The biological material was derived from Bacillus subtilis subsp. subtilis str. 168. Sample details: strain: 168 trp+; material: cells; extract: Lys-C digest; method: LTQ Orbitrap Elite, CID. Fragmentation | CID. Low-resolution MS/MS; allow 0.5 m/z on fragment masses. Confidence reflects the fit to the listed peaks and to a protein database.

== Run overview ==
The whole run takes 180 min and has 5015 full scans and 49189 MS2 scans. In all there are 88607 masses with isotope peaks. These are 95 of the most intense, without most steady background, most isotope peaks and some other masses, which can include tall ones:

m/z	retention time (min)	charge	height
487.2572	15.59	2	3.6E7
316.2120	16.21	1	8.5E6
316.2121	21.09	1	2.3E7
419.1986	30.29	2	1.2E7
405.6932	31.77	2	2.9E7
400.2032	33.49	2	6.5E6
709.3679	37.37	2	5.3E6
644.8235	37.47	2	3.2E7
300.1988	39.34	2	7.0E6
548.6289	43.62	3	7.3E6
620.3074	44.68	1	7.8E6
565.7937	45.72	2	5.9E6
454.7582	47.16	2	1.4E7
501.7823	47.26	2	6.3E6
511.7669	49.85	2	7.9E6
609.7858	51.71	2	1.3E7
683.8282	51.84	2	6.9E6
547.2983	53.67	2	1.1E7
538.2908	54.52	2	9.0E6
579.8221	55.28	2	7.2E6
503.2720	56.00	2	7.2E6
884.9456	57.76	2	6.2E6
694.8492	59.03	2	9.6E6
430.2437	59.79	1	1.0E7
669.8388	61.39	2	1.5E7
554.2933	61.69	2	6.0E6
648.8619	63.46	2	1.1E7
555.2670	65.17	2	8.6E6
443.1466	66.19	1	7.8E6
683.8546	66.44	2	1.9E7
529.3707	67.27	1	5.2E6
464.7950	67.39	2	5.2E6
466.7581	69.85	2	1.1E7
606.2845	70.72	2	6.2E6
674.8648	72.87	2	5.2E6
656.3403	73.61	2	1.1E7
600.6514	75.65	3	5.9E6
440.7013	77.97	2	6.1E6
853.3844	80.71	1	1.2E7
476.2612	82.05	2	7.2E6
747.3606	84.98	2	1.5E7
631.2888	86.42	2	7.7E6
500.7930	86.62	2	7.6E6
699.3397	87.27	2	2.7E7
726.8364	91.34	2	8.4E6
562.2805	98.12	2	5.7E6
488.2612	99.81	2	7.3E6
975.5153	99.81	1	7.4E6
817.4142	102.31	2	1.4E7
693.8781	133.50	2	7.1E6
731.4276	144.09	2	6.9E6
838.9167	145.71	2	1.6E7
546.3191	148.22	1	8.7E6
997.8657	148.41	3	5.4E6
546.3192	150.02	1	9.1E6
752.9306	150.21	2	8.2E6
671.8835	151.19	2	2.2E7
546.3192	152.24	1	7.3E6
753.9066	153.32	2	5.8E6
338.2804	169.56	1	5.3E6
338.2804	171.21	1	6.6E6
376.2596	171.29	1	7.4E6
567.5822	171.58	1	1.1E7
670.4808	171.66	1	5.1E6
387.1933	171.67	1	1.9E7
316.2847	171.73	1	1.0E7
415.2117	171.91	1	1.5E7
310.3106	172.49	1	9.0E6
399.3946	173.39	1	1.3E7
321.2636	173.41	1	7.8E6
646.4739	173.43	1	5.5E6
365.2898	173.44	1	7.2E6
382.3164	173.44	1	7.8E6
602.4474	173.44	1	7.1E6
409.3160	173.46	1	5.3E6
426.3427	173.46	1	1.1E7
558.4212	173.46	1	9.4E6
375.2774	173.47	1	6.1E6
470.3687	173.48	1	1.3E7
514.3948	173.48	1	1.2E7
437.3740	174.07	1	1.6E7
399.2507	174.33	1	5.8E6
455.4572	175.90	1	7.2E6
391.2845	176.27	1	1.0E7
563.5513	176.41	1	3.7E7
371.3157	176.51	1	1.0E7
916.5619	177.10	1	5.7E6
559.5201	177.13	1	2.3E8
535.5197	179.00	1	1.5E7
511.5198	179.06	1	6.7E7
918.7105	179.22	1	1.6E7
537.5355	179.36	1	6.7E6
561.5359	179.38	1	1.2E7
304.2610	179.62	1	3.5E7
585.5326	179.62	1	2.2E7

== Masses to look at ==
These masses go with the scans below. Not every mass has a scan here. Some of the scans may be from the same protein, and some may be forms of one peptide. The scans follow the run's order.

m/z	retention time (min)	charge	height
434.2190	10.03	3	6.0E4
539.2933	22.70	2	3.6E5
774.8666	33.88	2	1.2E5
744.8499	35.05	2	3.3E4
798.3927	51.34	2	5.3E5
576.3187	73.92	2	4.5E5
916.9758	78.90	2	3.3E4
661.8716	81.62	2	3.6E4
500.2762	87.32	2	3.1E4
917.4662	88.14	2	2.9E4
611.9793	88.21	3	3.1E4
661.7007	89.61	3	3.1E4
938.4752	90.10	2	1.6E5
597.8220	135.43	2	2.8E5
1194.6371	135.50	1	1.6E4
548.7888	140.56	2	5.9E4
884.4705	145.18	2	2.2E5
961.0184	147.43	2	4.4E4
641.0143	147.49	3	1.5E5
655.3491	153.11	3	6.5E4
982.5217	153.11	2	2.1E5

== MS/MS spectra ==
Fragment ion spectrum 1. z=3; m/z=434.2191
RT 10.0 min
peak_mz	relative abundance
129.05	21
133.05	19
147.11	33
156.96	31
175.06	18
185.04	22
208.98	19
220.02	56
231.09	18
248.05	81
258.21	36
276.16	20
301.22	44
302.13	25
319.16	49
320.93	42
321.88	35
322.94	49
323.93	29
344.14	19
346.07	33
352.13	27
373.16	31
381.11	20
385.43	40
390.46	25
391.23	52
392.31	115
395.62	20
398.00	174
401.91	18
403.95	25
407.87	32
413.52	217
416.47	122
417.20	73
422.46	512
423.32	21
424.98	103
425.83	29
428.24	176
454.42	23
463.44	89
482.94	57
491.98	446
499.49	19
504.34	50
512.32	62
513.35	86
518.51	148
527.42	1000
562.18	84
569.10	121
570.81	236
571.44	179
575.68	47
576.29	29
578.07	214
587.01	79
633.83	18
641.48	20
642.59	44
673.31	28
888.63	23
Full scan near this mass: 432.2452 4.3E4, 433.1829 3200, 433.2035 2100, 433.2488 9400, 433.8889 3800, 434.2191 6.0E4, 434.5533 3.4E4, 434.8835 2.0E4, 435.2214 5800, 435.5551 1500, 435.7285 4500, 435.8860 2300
Proposed sequence: C[+57.0215]SAGSRAVVHEK, 99%
Source protein: 1-pyrroline-5-carboxylate dehydrogenase 2 (putC, P94391)
Fragment matches:
m/z 147.11: y1
m/z 276.16: y2
m/z 413.52: y3
m/z 512.32: y4
m/z 491.98: y9^2+
m/z 527.42: y10^2+
m/z 570.81: y11^2+
m/z 248.05: b2
m/z 319.16: b3
m/z 888.63: b9
m/z 513.35: b10^2+
m/z 578.07: b11^2+
m/z 518.51: y10-H2O^2+
m/z 562.18: y11-H2O^2+
m/z 569.10: b11-H2O^2+
m/z 463.44: y8^2+ or b5

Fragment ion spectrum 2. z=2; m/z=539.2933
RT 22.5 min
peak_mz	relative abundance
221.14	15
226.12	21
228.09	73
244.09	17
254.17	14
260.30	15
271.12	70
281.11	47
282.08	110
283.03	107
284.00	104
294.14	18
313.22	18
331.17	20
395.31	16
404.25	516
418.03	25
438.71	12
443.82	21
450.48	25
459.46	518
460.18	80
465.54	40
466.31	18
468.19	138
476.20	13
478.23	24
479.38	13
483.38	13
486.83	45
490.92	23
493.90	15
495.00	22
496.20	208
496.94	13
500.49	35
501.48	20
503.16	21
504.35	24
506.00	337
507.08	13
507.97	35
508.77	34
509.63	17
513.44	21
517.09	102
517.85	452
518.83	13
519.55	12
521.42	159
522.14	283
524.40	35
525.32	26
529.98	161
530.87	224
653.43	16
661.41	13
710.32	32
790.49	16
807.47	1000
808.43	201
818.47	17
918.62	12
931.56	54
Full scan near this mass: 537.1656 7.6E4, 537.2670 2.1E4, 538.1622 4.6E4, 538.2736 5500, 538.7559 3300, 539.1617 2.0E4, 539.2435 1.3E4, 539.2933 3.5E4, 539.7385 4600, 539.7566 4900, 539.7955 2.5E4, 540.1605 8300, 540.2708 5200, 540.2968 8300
Proposed sequence: [+43.0058]-VQPGQQHLK, 85%
Source protein: 1-pyrroline-5-carboxylate dehydrogenase 2 (putC, P94391)
Fragment matches:
m/z 710.32: y6
m/z 807.47: y7
m/z 404.25: y7^2+
m/z 468.19: y8^2+
m/z 271.12: b2
m/z 931.56: b8
m/z 808.43: y7 iso1

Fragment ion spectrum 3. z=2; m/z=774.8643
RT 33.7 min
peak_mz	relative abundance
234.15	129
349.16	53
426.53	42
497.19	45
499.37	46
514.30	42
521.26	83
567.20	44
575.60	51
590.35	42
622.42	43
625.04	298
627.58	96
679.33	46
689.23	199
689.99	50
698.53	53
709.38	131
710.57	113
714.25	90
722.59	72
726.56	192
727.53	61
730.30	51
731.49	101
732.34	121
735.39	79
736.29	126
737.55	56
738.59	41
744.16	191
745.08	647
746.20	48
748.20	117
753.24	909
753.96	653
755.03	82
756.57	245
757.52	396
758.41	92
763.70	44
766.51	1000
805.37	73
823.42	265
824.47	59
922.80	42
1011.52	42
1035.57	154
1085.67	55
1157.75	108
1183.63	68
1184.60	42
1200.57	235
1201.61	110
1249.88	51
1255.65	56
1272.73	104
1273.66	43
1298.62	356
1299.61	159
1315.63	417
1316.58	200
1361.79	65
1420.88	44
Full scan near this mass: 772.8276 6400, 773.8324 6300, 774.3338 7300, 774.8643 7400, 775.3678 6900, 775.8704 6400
Proposed sequence: [+43.0058]-QEGRLVSGGTGDDSK, 80%
Source protein: 1-pyrroline-5-carboxylate dehydrogenase 2 (putC, P94391), if the peptide is right
Fragment matches:
m/z 234.15: y2
m/z 349.16: y3
m/z 521.26: y5
m/z 622.42: y6
m/z 679.33: y7
m/z 736.29: y8
m/z 823.42: y9
m/z 1035.57: y11
m/z 625.04: y13^2+
m/z 689.23: y14^2+
m/z 514.30: b4
m/z 726.56: b6
m/z 1085.67: b11
m/z 1200.57: b12
m/z 1315.63: b13
m/z 805.37: y9-H2O
m/z 497.19: b4-NH3
m/z 709.38: b6-NH3
m/z 1011.52: b10-NH3
m/z 1183.63: b12-NH3
m/z 1298.62: b13-NH3
m/z 698.53: a6
m/z 727.53: b6 iso1
m/z 824.47: y9 iso1
m/z 1184.60: b12-NH3 iso1
m/z 1201.61: b12 iso1
m/z 1299.61: b13-NH3 iso1
m/z 1316.58: b13 iso1

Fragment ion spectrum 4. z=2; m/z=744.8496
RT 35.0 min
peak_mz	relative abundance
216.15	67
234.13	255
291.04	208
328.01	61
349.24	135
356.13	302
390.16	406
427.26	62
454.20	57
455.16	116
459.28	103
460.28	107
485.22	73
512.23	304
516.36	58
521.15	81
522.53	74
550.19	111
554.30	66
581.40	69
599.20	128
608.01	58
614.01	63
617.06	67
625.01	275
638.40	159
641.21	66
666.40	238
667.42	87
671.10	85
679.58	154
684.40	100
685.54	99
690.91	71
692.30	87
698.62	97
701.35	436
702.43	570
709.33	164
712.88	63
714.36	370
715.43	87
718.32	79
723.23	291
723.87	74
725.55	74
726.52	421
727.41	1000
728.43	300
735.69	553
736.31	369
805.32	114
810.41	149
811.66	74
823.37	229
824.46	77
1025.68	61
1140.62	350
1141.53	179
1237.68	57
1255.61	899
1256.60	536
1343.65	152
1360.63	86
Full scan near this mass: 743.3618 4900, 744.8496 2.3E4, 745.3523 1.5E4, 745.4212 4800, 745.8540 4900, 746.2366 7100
Proposed sequence: [-17.0265]-QEGRLVSGGTGDDSK, 99%
Source protein: 1-pyrroline-5-carboxylate dehydrogenase 2 (putC, P94391)
Fragment matches:
m/z 234.13: y2
m/z 349.24: y3
m/z 521.15: y5
m/z 736.31: y8
m/z 823.37: y9
m/z 625.01: y13^2+
m/z 454.20: b4
m/z 666.40: b6
m/z 810.41: b8
m/z 1025.68: b11
m/z 1140.62: b12
m/z 1255.61: b13
m/z 216.15: y2-H2O
m/z 718.32: y8-H2O
m/z 805.32: y9-H2O
m/z 1360.63: y14-NH3
m/z 550.19: b5-NH3
m/z 1237.68: b13-H2O
m/z 638.40: a6
m/z 735.69: p-H2O^2+
m/z 667.42: b6 iso1
m/z 824.46: y9 iso1
m/z 1141.53: b12 iso1
m/z 1256.60: b13 iso1

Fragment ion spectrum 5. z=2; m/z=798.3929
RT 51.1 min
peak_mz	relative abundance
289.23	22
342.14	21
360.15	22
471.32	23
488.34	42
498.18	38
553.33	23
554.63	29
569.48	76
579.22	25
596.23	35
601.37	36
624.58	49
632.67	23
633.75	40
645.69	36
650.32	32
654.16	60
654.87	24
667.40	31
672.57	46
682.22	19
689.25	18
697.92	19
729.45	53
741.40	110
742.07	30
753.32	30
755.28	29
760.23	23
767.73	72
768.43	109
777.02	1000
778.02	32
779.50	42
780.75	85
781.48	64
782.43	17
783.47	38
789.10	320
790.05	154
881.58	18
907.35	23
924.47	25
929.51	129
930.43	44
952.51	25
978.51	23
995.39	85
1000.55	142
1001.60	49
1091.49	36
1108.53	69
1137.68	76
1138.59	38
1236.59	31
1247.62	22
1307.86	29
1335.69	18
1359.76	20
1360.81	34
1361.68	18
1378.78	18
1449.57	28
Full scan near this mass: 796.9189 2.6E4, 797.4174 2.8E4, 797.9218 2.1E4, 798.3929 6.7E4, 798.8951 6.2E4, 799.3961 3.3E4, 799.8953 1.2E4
Proposed sequence: [+43.0058]-ASQEHAEQAIQAAAK, 85%
Source protein: 1-pyrroline-5-carboxylate dehydrogenase 2 (putC, P94391)
Fragment matches:
m/z 289.23: y3
m/z 360.15: y4
m/z 488.34: y5
m/z 601.37: y6
m/z 672.57: y7
m/z 929.51: y9
m/z 1000.55: y10
m/z 1137.68: y11
m/z 569.48: y11^2+
m/z 741.40: y14^2+
m/z 596.23: b5
m/z 667.40: b6
m/z 924.47: b8
m/z 995.39: b9
m/z 1108.53: b10
m/z 1236.59: b11
m/z 1449.57: b14
m/z 471.32: y5-NH3
m/z 783.47: y8-NH3
m/z 579.22: b5-NH3
m/z 650.32: b6-NH3
m/z 907.35: b8-NH3
m/z 978.51: b9-NH3
m/z 1091.49: b10-NH3
m/z 768.43: a7
m/z 789.10: p-H2O^2+
m/z 930.43: y9 iso1
m/z 1001.60: y10 iso1
m/z 1138.59: y11 iso1

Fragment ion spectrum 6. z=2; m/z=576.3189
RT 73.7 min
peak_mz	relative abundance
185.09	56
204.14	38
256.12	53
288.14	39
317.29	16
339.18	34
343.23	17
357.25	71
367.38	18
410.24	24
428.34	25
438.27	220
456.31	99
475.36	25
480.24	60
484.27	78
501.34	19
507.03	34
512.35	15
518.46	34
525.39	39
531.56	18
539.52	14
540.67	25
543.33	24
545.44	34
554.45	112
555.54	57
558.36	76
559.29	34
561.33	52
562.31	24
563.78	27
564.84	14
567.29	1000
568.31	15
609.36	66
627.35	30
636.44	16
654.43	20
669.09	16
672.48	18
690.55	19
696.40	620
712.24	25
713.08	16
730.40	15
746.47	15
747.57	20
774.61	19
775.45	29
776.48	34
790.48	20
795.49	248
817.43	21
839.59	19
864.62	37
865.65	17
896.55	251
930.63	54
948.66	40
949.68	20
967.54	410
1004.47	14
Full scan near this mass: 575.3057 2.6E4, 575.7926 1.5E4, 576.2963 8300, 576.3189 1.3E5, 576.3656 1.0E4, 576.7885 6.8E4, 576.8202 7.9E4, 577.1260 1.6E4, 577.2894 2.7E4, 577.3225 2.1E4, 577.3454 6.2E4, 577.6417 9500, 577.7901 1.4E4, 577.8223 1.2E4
Proposed sequence: ALATVSEYLGK, 99%
Source protein: 1-pyrroline-5-carboxylate dehydrogenase 2 (putC, P94391)
Fragment matches:
m/z 204.14: y2
m/z 317.29: y3
m/z 480.24: y4
m/z 609.36: y5
m/z 696.40: y6
m/z 795.49: y7
m/z 896.55: y8
m/z 967.54: y9
m/z 484.27: y9^2+
m/z 185.09: b2
m/z 256.12: b3
m/z 357.25: b4
m/z 456.31: b5
m/z 543.33: b6
m/z 948.66: b9
m/z 339.18: b4-H2O
m/z 438.27: b5-H2O
m/z 525.39: b6-H2O
m/z 817.43: b8-H2O
m/z 930.63: b9-H2O
m/z 428.34: a5
m/z 567.29: p-H2O^2+
m/z 949.68: b9 iso1

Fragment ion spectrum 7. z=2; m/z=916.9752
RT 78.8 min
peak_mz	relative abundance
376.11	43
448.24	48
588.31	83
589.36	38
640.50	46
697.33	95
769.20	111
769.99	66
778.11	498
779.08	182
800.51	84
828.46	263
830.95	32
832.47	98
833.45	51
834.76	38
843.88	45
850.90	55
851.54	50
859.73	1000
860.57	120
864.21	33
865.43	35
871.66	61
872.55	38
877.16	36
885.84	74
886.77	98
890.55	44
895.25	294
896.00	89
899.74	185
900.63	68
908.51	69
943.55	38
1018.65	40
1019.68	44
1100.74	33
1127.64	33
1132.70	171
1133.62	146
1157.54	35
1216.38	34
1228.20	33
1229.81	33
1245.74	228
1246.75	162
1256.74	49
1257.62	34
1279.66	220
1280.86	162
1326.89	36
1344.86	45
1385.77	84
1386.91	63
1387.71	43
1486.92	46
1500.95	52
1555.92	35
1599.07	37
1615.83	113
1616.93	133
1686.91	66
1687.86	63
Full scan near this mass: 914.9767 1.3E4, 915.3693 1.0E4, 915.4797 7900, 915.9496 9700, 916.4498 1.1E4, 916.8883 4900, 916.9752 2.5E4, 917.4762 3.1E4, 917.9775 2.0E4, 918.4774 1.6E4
Proposed sequence: DYPLVINGERVETEAK, 99%
Source protein: 1-pyrroline-5-carboxylate dehydrogenase 2 (putC, P94391)
Fragment matches:
m/z 448.24: y4
m/z 832.47: y7
m/z 1018.65: y9
m/z 1132.70: y10
m/z 1245.74: y11
m/z 1344.86: y12
m/z 778.11: y14^2+
m/z 859.73: y15^2+
m/z 376.11: b3
m/z 588.31: b5
m/z 1157.54: b10
m/z 1256.74: b11
m/z 1385.77: b12
m/z 1486.92: b13
m/z 1615.83: b14
m/z 1686.91: b15
m/z 943.55: y8-H2O
m/z 1326.89: y12-H2O
m/z 769.20: y14-H2O^2+
m/z 589.36: b5 iso1
m/z 833.45: y7 iso1
m/z 1133.62: y10 iso1
m/z 1246.75: y11 iso1
m/z 1257.62: b11 iso1
m/z 1386.91: b12 iso1
m/z 1616.93: b14 iso1
m/z 1687.86: b15 iso1

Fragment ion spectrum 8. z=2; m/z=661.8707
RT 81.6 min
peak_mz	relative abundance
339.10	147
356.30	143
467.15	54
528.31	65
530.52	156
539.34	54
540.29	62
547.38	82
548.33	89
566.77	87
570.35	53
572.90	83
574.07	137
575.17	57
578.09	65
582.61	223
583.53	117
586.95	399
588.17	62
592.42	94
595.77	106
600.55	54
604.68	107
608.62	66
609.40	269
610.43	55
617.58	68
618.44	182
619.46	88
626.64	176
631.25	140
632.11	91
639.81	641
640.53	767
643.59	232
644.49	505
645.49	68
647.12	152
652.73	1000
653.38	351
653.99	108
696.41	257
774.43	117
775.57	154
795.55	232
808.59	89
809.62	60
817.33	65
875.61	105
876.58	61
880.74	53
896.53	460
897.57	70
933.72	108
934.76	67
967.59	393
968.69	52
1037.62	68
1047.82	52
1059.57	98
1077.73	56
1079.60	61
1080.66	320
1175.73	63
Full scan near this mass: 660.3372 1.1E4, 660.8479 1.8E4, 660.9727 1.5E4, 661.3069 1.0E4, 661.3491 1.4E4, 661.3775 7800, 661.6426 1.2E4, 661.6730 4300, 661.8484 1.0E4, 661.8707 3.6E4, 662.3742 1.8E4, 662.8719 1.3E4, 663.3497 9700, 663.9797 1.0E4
Relative to scan 6, this peptide measures about 171.10 Da heavier. The peaks in common include scan 6's y5, y6, y7, y8 and y9. Shifted by that mass: scan 6's b2 to 356.30 (b3 here), b4 to 528.31 (b5 here).
Proposed sequence: [+43.0058]-KALATVSEYLGK, 70% / K[+43.0058]ALATVSEYLGK, 10%
The peaks do not settle the modification site.
Source protein: 1-pyrroline-5-carboxylate dehydrogenase 2 (putC, P94391), if the peptide is right
Fragment matches for the first candidate:
m/z 609.40: y5
m/z 696.41: y6
m/z 795.55: y7
m/z 896.53: y8
m/z 967.59: y9
m/z 1080.66: y10
m/z 356.30: b3
m/z 528.31: b5
m/z 592.42: y5-NH3
m/z 652.73: p-H2O^2+
m/z 897.57: y8 iso1
m/z 968.69: y9 iso1

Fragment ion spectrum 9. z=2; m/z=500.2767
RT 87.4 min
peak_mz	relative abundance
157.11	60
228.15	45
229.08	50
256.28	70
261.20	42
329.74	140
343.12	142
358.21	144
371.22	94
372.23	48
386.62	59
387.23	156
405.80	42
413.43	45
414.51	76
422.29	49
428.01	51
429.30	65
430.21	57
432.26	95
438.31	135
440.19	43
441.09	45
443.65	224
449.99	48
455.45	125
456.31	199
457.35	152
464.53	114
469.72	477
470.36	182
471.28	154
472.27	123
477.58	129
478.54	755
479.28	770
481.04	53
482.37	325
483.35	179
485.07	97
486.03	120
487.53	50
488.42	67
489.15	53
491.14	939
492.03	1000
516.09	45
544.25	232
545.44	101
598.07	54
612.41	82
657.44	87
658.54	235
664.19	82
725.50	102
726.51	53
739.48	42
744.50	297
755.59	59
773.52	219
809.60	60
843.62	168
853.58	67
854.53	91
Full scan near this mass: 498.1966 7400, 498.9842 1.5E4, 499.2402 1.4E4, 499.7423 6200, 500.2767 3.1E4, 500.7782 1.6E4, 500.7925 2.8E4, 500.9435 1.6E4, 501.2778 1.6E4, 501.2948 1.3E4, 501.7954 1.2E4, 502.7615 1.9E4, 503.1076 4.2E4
Proposed sequence: [+43.0058]-IVSINPADK, 90%
Source protein: 1-pyrroline-5-carboxylate dehydrogenase 2 (putC, P94391)
Fragment matches:
m/z 544.25: y5
m/z 657.44: y6
m/z 744.50: y7
m/z 843.62: y8
m/z 422.29: y8^2+
m/z 157.11: b1
m/z 256.28: b2
m/z 343.12: b3
m/z 456.31: b4
m/z 853.58: b8
m/z 438.31: b4-H2O
m/z 228.15: a2
m/z 491.14: p-H2O^2+
m/z 545.44: y5 iso1

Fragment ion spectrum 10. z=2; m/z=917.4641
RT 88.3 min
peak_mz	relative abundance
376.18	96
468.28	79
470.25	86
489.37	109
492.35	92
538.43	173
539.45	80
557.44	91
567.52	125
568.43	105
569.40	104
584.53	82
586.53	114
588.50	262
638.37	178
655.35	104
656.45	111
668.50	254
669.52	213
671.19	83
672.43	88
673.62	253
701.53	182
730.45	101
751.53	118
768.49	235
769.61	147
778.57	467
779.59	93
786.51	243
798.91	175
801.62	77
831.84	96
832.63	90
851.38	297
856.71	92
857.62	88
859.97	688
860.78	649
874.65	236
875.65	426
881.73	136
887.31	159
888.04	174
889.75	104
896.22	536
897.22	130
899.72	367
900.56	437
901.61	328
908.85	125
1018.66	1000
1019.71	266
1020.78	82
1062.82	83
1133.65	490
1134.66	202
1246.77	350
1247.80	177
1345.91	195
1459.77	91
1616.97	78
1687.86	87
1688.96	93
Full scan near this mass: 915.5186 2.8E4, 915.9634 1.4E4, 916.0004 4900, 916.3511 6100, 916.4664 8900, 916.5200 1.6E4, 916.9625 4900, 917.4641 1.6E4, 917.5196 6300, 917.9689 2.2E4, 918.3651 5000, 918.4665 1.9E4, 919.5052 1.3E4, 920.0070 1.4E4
Relative to scan 7, the neutral mass is about 0.98 Da heavier. Shared peaks include scan 7's b3, b5, y7, y9, y14^2+ and y15^2+.
Proposed sequence: DYPLVIN[+0.9840]GERVETEAK, 95%
Source protein: 1-pyrroline-5-carboxylate dehydrogenase 2 (putC, P94391)
Fragment matches:
m/z 832.63: y7
m/z 1018.66: y9
m/z 1133.65: y10
m/z 567.52: y10^2+
m/z 1246.77: y11
m/z 1345.91: y12
m/z 778.57: y14^2+
m/z 859.97: y15^2+
m/z 376.18: b3
m/z 489.37: b4
m/z 588.50: b5
m/z 701.53: b6
m/z 1616.97: b14
m/z 1687.86: b15
m/z 673.62: y12^2+ or a6
m/z 908.85: p-H2O^2+
m/z 1019.71: y9 iso1
m/z 1134.66: y10 iso1
m/z 1247.80: y11 iso1
m/z 1688.96: b15 iso1

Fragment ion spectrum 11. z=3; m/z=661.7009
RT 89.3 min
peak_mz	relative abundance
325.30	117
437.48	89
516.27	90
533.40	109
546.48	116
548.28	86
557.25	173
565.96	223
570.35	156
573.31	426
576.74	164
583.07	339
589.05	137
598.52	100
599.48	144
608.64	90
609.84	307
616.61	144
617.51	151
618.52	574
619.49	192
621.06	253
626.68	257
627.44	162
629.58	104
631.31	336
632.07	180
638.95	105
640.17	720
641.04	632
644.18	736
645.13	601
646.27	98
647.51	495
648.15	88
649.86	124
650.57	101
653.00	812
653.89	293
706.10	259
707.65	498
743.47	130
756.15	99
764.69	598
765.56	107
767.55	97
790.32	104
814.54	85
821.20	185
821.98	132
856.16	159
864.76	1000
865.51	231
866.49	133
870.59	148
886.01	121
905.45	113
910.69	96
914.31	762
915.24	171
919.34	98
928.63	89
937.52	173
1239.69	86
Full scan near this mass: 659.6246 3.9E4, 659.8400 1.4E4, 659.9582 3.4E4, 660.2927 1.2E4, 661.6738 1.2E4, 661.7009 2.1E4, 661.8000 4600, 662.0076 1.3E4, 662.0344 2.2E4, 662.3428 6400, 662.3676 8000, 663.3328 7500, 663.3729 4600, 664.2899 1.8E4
Proposed sequence: [+43.0058]-IVSINPADKEEVVGRVSK, 80%
Source protein: 1-pyrroline-5-carboxylate dehydrogenase 2 (putC, P94391), if the peptide is right
Fragment matches:
m/z 546.48: y5
m/z 437.48: y8^2+
m/z 565.96: y10^2+
m/z 707.65: y13^2+
m/z 764.69: y14^2+
m/z 821.20: y15^2+
m/z 864.76: y16^2+
m/z 914.31: y17^2+
m/z 609.84: y17^3+
m/z 570.35: b5
m/z 1239.69: b11
m/z 919.34: b17^2+

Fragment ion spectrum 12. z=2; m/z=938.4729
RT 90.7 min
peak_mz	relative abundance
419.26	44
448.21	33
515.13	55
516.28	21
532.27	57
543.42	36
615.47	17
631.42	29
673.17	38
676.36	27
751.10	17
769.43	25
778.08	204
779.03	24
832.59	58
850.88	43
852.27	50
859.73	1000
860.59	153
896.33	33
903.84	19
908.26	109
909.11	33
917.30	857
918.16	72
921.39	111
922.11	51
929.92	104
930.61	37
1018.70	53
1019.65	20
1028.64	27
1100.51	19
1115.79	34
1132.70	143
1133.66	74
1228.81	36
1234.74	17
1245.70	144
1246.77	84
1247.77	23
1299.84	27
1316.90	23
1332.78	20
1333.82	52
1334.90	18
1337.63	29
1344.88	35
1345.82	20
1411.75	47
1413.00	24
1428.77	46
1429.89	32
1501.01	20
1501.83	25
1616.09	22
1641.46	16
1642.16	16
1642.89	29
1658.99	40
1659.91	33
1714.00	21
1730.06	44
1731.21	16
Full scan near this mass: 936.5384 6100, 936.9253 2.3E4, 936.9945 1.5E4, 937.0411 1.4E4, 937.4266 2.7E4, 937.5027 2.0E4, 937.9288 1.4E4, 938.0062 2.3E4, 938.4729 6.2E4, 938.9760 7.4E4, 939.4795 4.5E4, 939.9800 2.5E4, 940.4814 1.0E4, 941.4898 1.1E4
Compared with scan 7, this peptide measures about 43.00 Da heavier. Recurring here: that scan's y4, y7, y9, y10, y11, y12, y14^2+ and y15^2+. Moved by the same mass: scan 7's b3 to 419.26, b5 to 631.42, b11 to 1299.84, b12 to 1428.77, b14 to 1658.99.
Proposed sequence: [+43.0058]-DYPLVINGERVETEAK, 85%
Source protein: 1-pyrroline-5-carboxylate dehydrogenase 2 (putC, P94391)
Fragment matches:
m/z 448.21: y4
m/z 676.36: y6
m/z 832.59: y7
m/z 1018.70: y9
m/z 1132.70: y10
m/z 1245.70: y11
m/z 1344.88: y12
m/z 673.17: y12^2+
m/z 778.08: y14^2+
m/z 859.73: y15^2+
m/z 419.26: b3
m/z 532.27: b4
m/z 631.42: b5
m/z 1299.84: b11
m/z 1428.77: b12
m/z 1658.99: b14
m/z 1730.06: b15
m/z 1115.79: y10-NH3
m/z 1228.81: y11-NH3
m/z 1411.75: b12-NH3
m/z 1501.83: a13
m/z 929.92: p-H2O^2+
m/z 1019.65: y9 iso1
m/z 1133.66: y10 iso1
m/z 1246.77: y11 iso1
m/z 1345.82: y12 iso1
m/z 1429.89: b12 iso1
m/z 1659.91: b14 iso1
m/z 1731.21: b15 iso1

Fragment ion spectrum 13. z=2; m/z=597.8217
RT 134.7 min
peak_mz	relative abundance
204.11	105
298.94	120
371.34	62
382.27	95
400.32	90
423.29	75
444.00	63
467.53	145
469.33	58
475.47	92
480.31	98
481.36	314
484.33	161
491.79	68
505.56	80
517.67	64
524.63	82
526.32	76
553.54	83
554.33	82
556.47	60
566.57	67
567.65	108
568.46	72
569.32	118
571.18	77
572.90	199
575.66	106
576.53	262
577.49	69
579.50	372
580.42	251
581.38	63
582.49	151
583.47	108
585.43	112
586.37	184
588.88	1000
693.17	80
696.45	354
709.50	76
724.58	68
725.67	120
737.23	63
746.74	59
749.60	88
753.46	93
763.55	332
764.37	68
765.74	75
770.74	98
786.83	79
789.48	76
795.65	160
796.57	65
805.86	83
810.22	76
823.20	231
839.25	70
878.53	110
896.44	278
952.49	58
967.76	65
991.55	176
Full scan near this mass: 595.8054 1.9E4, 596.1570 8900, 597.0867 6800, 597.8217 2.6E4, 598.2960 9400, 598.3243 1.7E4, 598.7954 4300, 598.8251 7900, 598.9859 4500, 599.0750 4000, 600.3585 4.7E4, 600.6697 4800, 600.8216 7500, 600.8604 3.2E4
Compared with scan 6, the neutral mass is about 43.01 Da heavier. Recurring here: that scan's y2, y4, y6, y7, y8 and y9^2+. Shifted by that mass: that scan's b4 to 400.32, b6 to 586.37, b9 to 991.55.
Proposed sequence: [+43.0058]-ALATVSEYLGK, 90%
Source protein: 1-pyrroline-5-carboxylate dehydrogenase 2 (putC, P94391)
Fragment matches:
m/z 204.11: y2
m/z 480.31: y4
m/z 696.45: y6
m/z 795.65: y7
m/z 896.44: y8
m/z 484.33: y9^2+
m/z 400.32: b4
m/z 586.37: b6
m/z 878.53: b8
m/z 991.55: b9
m/z 382.27: b4-H2O
m/z 481.36: b5-H2O
m/z 588.88: p-H2O^2+
m/z 796.57: y7 iso1

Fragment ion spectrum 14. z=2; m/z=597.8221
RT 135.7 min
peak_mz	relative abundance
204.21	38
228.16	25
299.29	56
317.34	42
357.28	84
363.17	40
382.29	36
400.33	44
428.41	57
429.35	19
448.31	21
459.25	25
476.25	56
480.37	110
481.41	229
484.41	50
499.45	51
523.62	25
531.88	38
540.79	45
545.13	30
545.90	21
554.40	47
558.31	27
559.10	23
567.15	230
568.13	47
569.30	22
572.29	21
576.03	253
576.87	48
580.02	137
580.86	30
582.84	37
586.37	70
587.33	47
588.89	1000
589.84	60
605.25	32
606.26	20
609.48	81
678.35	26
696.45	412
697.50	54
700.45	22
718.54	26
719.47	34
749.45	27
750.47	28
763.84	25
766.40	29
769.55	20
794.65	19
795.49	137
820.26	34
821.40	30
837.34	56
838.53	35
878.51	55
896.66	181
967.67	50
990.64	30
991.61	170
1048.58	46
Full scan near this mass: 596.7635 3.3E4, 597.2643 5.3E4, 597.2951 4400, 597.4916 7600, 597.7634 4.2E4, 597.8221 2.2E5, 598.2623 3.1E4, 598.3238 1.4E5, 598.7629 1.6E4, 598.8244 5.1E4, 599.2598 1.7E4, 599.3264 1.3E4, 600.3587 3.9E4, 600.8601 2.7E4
The same precursor as scan 13. Recurring here: scan 13's b4, b6, b9, y2, y4, y6, y7 and y8.
Proposed sequence: [+43.0058]-ALATVSEYLGK, 90%
Source protein: 1-pyrroline-5-carboxylate dehydrogenase 2 (putC, P94391)
Fragment matches:
m/z 204.21: y2
m/z 317.34: y3
m/z 480.37: y4
m/z 609.48: y5
m/z 696.45: y6
m/z 795.49: y7
m/z 896.66: y8
m/z 967.67: y9
m/z 228.16: b2
m/z 400.33: b4
m/z 499.45: b5
m/z 586.37: b6
m/z 991.61: b9
m/z 1048.58: b10
m/z 678.35: y6-H2O
m/z 382.29: b4-H2O
m/z 481.41: b5-H2O
m/z 588.89: p-H2O^2+

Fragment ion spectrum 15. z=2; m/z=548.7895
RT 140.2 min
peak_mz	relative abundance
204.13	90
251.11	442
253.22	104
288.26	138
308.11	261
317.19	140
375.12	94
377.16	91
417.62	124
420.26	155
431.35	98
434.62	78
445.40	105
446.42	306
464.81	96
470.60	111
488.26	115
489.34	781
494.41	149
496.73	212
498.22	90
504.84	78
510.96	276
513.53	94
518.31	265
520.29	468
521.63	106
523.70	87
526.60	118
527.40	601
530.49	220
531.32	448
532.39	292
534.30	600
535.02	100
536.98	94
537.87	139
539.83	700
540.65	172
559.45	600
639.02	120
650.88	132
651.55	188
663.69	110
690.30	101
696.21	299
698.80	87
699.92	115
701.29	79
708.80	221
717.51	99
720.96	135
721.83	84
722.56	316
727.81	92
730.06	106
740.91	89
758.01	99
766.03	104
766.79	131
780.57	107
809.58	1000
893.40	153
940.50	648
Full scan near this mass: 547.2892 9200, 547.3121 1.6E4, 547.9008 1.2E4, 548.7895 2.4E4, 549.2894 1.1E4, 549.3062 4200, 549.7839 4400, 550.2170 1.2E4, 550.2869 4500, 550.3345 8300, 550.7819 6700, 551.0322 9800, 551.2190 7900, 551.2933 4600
Proposed sequence: [+43.0058]-IMSYIEIGK, 85%
Source protein: 1-pyrroline-5-carboxylate dehydrogenase 2 (putC, P94391)
Fragment matches:
m/z 204.13: y2
m/z 446.42: y4
m/z 559.45: y5
m/z 722.56: y6
m/z 809.58: y7
m/z 940.50: y8
m/z 288.26: b2
m/z 651.55: b5
m/z 780.57: b6
m/z 520.29: b4-H2O
m/z 539.83: p-H2O^2+

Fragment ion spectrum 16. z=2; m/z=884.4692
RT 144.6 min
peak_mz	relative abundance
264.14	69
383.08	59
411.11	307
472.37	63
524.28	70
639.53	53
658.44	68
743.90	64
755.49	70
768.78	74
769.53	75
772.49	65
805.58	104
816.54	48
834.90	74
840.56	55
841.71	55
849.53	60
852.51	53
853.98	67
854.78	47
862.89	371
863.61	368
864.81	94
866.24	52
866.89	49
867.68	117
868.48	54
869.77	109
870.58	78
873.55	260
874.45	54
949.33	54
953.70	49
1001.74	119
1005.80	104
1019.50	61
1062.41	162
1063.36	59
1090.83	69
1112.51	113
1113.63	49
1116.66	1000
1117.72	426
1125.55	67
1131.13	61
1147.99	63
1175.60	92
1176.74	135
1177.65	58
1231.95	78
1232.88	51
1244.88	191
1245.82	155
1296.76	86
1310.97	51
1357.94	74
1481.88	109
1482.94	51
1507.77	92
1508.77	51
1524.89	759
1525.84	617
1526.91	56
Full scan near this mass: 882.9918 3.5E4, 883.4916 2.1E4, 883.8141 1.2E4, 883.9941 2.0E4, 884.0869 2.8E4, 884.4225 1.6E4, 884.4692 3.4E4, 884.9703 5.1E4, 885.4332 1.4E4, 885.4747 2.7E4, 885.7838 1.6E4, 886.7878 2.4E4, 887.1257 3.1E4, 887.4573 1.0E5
Proposed sequence: [+43.0058]-GYFIKPTIFADLDPK, 80%
Source protein: 1-pyrroline-5-carboxylate dehydrogenase 2 (putC, P94391), if the peptide is right
Fragment matches:
m/z 472.37: y4
m/z 658.44: y6
m/z 805.58: y7
m/z 1019.50: y9
m/z 1116.66: y10
m/z 1244.88: y11
m/z 1357.94: y12
m/z 264.14: b2
m/z 411.11: b3
m/z 524.28: b4
m/z 1296.76: b11
m/z 1524.89: b13
m/z 1001.74: y9-H2O
m/z 1507.77: b13-NH3
m/z 1117.72: y10 iso1
m/z 1245.82: y11 iso1
m/z 1508.77: b13-NH3 iso1
m/z 1525.84: b13 iso1

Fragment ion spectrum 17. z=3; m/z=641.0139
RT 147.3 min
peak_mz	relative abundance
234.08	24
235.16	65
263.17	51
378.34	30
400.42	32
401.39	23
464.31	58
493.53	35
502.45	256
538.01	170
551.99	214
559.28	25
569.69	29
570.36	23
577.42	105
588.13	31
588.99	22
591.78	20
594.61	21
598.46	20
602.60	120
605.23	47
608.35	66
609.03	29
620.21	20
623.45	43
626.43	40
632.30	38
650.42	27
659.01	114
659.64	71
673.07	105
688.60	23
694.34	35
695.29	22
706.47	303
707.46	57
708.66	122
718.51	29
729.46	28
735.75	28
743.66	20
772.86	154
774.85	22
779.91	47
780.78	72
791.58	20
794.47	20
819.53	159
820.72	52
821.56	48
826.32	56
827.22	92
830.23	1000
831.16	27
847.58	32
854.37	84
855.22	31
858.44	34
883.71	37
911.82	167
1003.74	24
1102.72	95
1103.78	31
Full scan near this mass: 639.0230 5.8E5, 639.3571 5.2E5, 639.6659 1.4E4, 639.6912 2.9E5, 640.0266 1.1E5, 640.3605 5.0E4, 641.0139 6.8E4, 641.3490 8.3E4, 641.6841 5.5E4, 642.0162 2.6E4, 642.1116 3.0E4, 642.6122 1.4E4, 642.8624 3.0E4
Proposed sequence: VYDQVLERVIEITESK, 99%
Source protein: 1-pyrroline-5-carboxylate dehydrogenase 2 (putC, P94391)
Fragment matches:
m/z 464.31: y4
m/z 577.42: y5
m/z 706.47: y6
m/z 819.53: y7
m/z 538.01: y9^2+
m/z 602.60: y10^2+
m/z 659.01: y11^2+
m/z 708.66: y12^2+
m/z 772.86: y13^2+
m/z 830.23: y14^2+
m/z 911.82: y15^2+
m/z 263.17: b2
m/z 378.34: b3
m/z 718.51: b6
m/z 847.58: b7
m/z 1003.74: b8
m/z 502.45: b8^2+
m/z 1102.72: b9
m/z 551.99: b9^2+
m/z 673.07: b11^2+
m/z 729.46: b12^2+
m/z 235.16: a2
m/z 707.46: y6 iso1
m/z 820.72: y7 iso1
m/z 1103.78: b9 iso1

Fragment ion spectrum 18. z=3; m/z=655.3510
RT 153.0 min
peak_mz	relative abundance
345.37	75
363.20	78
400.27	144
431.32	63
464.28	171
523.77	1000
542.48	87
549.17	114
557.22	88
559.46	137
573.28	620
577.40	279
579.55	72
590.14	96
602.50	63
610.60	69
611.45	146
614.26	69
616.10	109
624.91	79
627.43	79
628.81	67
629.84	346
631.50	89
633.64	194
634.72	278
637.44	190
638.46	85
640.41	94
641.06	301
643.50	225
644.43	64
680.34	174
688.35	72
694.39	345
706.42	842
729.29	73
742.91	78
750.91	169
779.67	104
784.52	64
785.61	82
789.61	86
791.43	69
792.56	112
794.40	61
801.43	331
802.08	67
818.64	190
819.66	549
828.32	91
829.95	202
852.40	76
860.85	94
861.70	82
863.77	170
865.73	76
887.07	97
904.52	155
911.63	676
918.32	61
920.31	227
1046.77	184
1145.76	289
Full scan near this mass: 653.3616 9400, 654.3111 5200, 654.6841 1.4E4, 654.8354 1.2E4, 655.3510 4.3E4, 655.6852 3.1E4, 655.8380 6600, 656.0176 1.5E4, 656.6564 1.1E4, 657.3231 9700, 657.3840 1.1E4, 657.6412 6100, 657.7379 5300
Relative to scan 17, the neutral mass is about 43.01 Da heavier. Recurring here: scan 17's y4, y5, y6, y7, y14^2+ and y15^2+. Shifted by that mass, divided by the ion's charge: that scan's b8 to 1046.77, b8^2+ to 523.77, b9 to 1145.76, b9^2+ to 573.28, b11^2+ to 694.39.
Proposed sequence: [+43.0058]-VYDQVLERVIEITESK, 85%
Source protein: 1-pyrroline-5-carboxylate dehydrogenase 2 (putC, P94391)
Fragment matches:
m/z 363.20: y3
m/z 464.28: y4
m/z 577.40: y5
m/z 706.42: y6
m/z 819.66: y7
m/z 829.95: y14^2+
m/z 911.63: y15^2+
m/z 549.17: b4
m/z 1046.77: b8
m/z 523.77: b8^2+
m/z 1145.76: b9
m/z 573.28: b9^2+
m/z 629.84: b10^2+
m/z 694.39: b11^2+
m/z 750.91: b12^2+
m/z 801.43: b13^2+
m/z 345.37: y3-H2O
m/z 559.46: y5-H2O
m/z 792.56: b13-H2O^2+

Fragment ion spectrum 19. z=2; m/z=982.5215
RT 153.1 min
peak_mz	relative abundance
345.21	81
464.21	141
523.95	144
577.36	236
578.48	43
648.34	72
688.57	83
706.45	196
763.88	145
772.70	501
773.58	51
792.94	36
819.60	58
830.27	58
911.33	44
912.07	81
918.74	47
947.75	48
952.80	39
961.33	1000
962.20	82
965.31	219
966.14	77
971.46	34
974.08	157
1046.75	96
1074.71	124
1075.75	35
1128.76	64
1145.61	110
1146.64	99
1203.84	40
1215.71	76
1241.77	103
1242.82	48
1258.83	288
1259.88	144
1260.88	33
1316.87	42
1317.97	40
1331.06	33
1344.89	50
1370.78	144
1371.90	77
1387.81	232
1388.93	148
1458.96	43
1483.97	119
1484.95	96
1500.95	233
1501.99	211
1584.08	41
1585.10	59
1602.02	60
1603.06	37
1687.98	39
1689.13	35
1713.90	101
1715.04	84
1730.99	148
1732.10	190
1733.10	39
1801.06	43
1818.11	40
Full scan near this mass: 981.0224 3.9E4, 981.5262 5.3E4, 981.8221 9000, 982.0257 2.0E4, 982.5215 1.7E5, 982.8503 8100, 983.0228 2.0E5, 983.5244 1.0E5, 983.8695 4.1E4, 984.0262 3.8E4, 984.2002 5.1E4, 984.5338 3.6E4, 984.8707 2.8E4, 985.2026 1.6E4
The same neutral mass as scan 18, in a different charge state and at about the same time. Shared peaks include that scan's b8, b8^2+, b9, y4, y5, y6, y7 and y14^2+.
Proposed sequence: [+43.0058]-VYDQVLERVIEITESK, 90%
Source protein: 1-pyrroline-5-carboxylate dehydrogenase 2 (putC, P94391)
Fragment matches:
m/z 464.21: y4
m/z 577.36: y5
m/z 706.45: y6
m/z 819.60: y7
m/z 918.74: y8
m/z 1074.71: y9
m/z 1203.84: y10
m/z 1316.87: y11
m/z 772.70: y13^2+
m/z 830.27: y14^2+
m/z 648.34: b5
m/z 1046.75: b8
m/z 523.95: b8^2+
m/z 1145.61: b9
m/z 1258.83: b10
m/z 1387.81: b11
m/z 1500.95: b12
m/z 1602.02: b13
m/z 1730.99: b14
m/z 1818.11: b15
m/z 345.21: y3-H2O
m/z 1128.76: b9-NH3
m/z 1241.77: b10-NH3
m/z 1370.78: b11-NH3
m/z 1713.90: b14-NH3
m/z 1801.06: b15-NH3
m/z 578.48: y5 iso1
m/z 1075.75: y9 iso1
m/z 1146.64: b9 iso1
m/z 1242.82: b10-NH3 iso1
m/z 1259.88: b10 iso1
m/z 1317.97: y11 iso1
m/z 1371.90: b11-NH3 iso1
m/z 1388.93: b11 iso1
m/z 1501.99: b12 iso1
m/z 1603.06: b13 iso1
m/z 1715.04: b14-NH3 iso1
m/z 1732.10: b14 iso1

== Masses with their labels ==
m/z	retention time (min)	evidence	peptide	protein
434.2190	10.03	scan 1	C[+57.0215]SAGSRAVVHEK	putC
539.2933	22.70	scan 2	[+43.0058]-VQPGQQHLK	putC
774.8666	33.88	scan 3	[+43.0058]-QEGRLVSGGTGDDSK (uncertain)	putC, if the peptide is right
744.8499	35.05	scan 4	[-17.0265]-QEGRLVSGGTGDDSK	putC
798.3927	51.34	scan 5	[+43.0058]-ASQEHAEQAIQAAAK	putC
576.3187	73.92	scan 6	ALATVSEYLGK	putC
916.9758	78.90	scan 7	DYPLVINGERVETEAK	putC
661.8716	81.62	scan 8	[+43.0058]-KALATVSEYLGK (uncertain)	putC, if the peptide is right
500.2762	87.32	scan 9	[+43.0058]-IVSINPADK	putC
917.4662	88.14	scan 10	DYPLVIN[+0.9840]GERVETEAK	putC
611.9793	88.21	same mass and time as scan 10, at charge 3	DYPLVIN[+0.9840]GERVETEAK	putC
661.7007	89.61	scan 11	[+43.0058]-IVSINPADKEEVVGRVSK (uncertain)	putC, if the peptide is right
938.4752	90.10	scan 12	[+43.0058]-DYPLVINGERVETEAK	putC
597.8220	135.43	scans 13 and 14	[+43.0058]-ALATVSEYLGK	putC
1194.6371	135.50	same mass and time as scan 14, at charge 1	[+43.0058]-ALATVSEYLGK	putC
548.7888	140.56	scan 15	[+43.0058]-IMSYIEIGK	putC
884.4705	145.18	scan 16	[+43.0058]-GYFIKPTIFADLDPK (uncertain)	putC, if the peptide is right
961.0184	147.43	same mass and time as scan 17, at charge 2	VYDQVLERVIEITESK	putC
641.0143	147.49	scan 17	VYDQVLERVIEITESK	putC
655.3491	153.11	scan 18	[+43.0058]-VYDQVLERVIEITESK	putC
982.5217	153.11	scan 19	[+43.0058]-VYDQVLERVIEITESK	putC

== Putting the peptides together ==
- Scans 1, 2, 4, 5, 6, 7, 9, 10, 12, 13, 14, 15, 17, 18 and 19: 9 peptides of 1-pyrroline-5-carboxylate dehydrogenase 2 (putC, P94391). These scans cover residues 25-60, 70-84, 273-281, 320-347 and 371-394 of its 515 residues. Scans 3, 8, 11 and 16 may belong here too.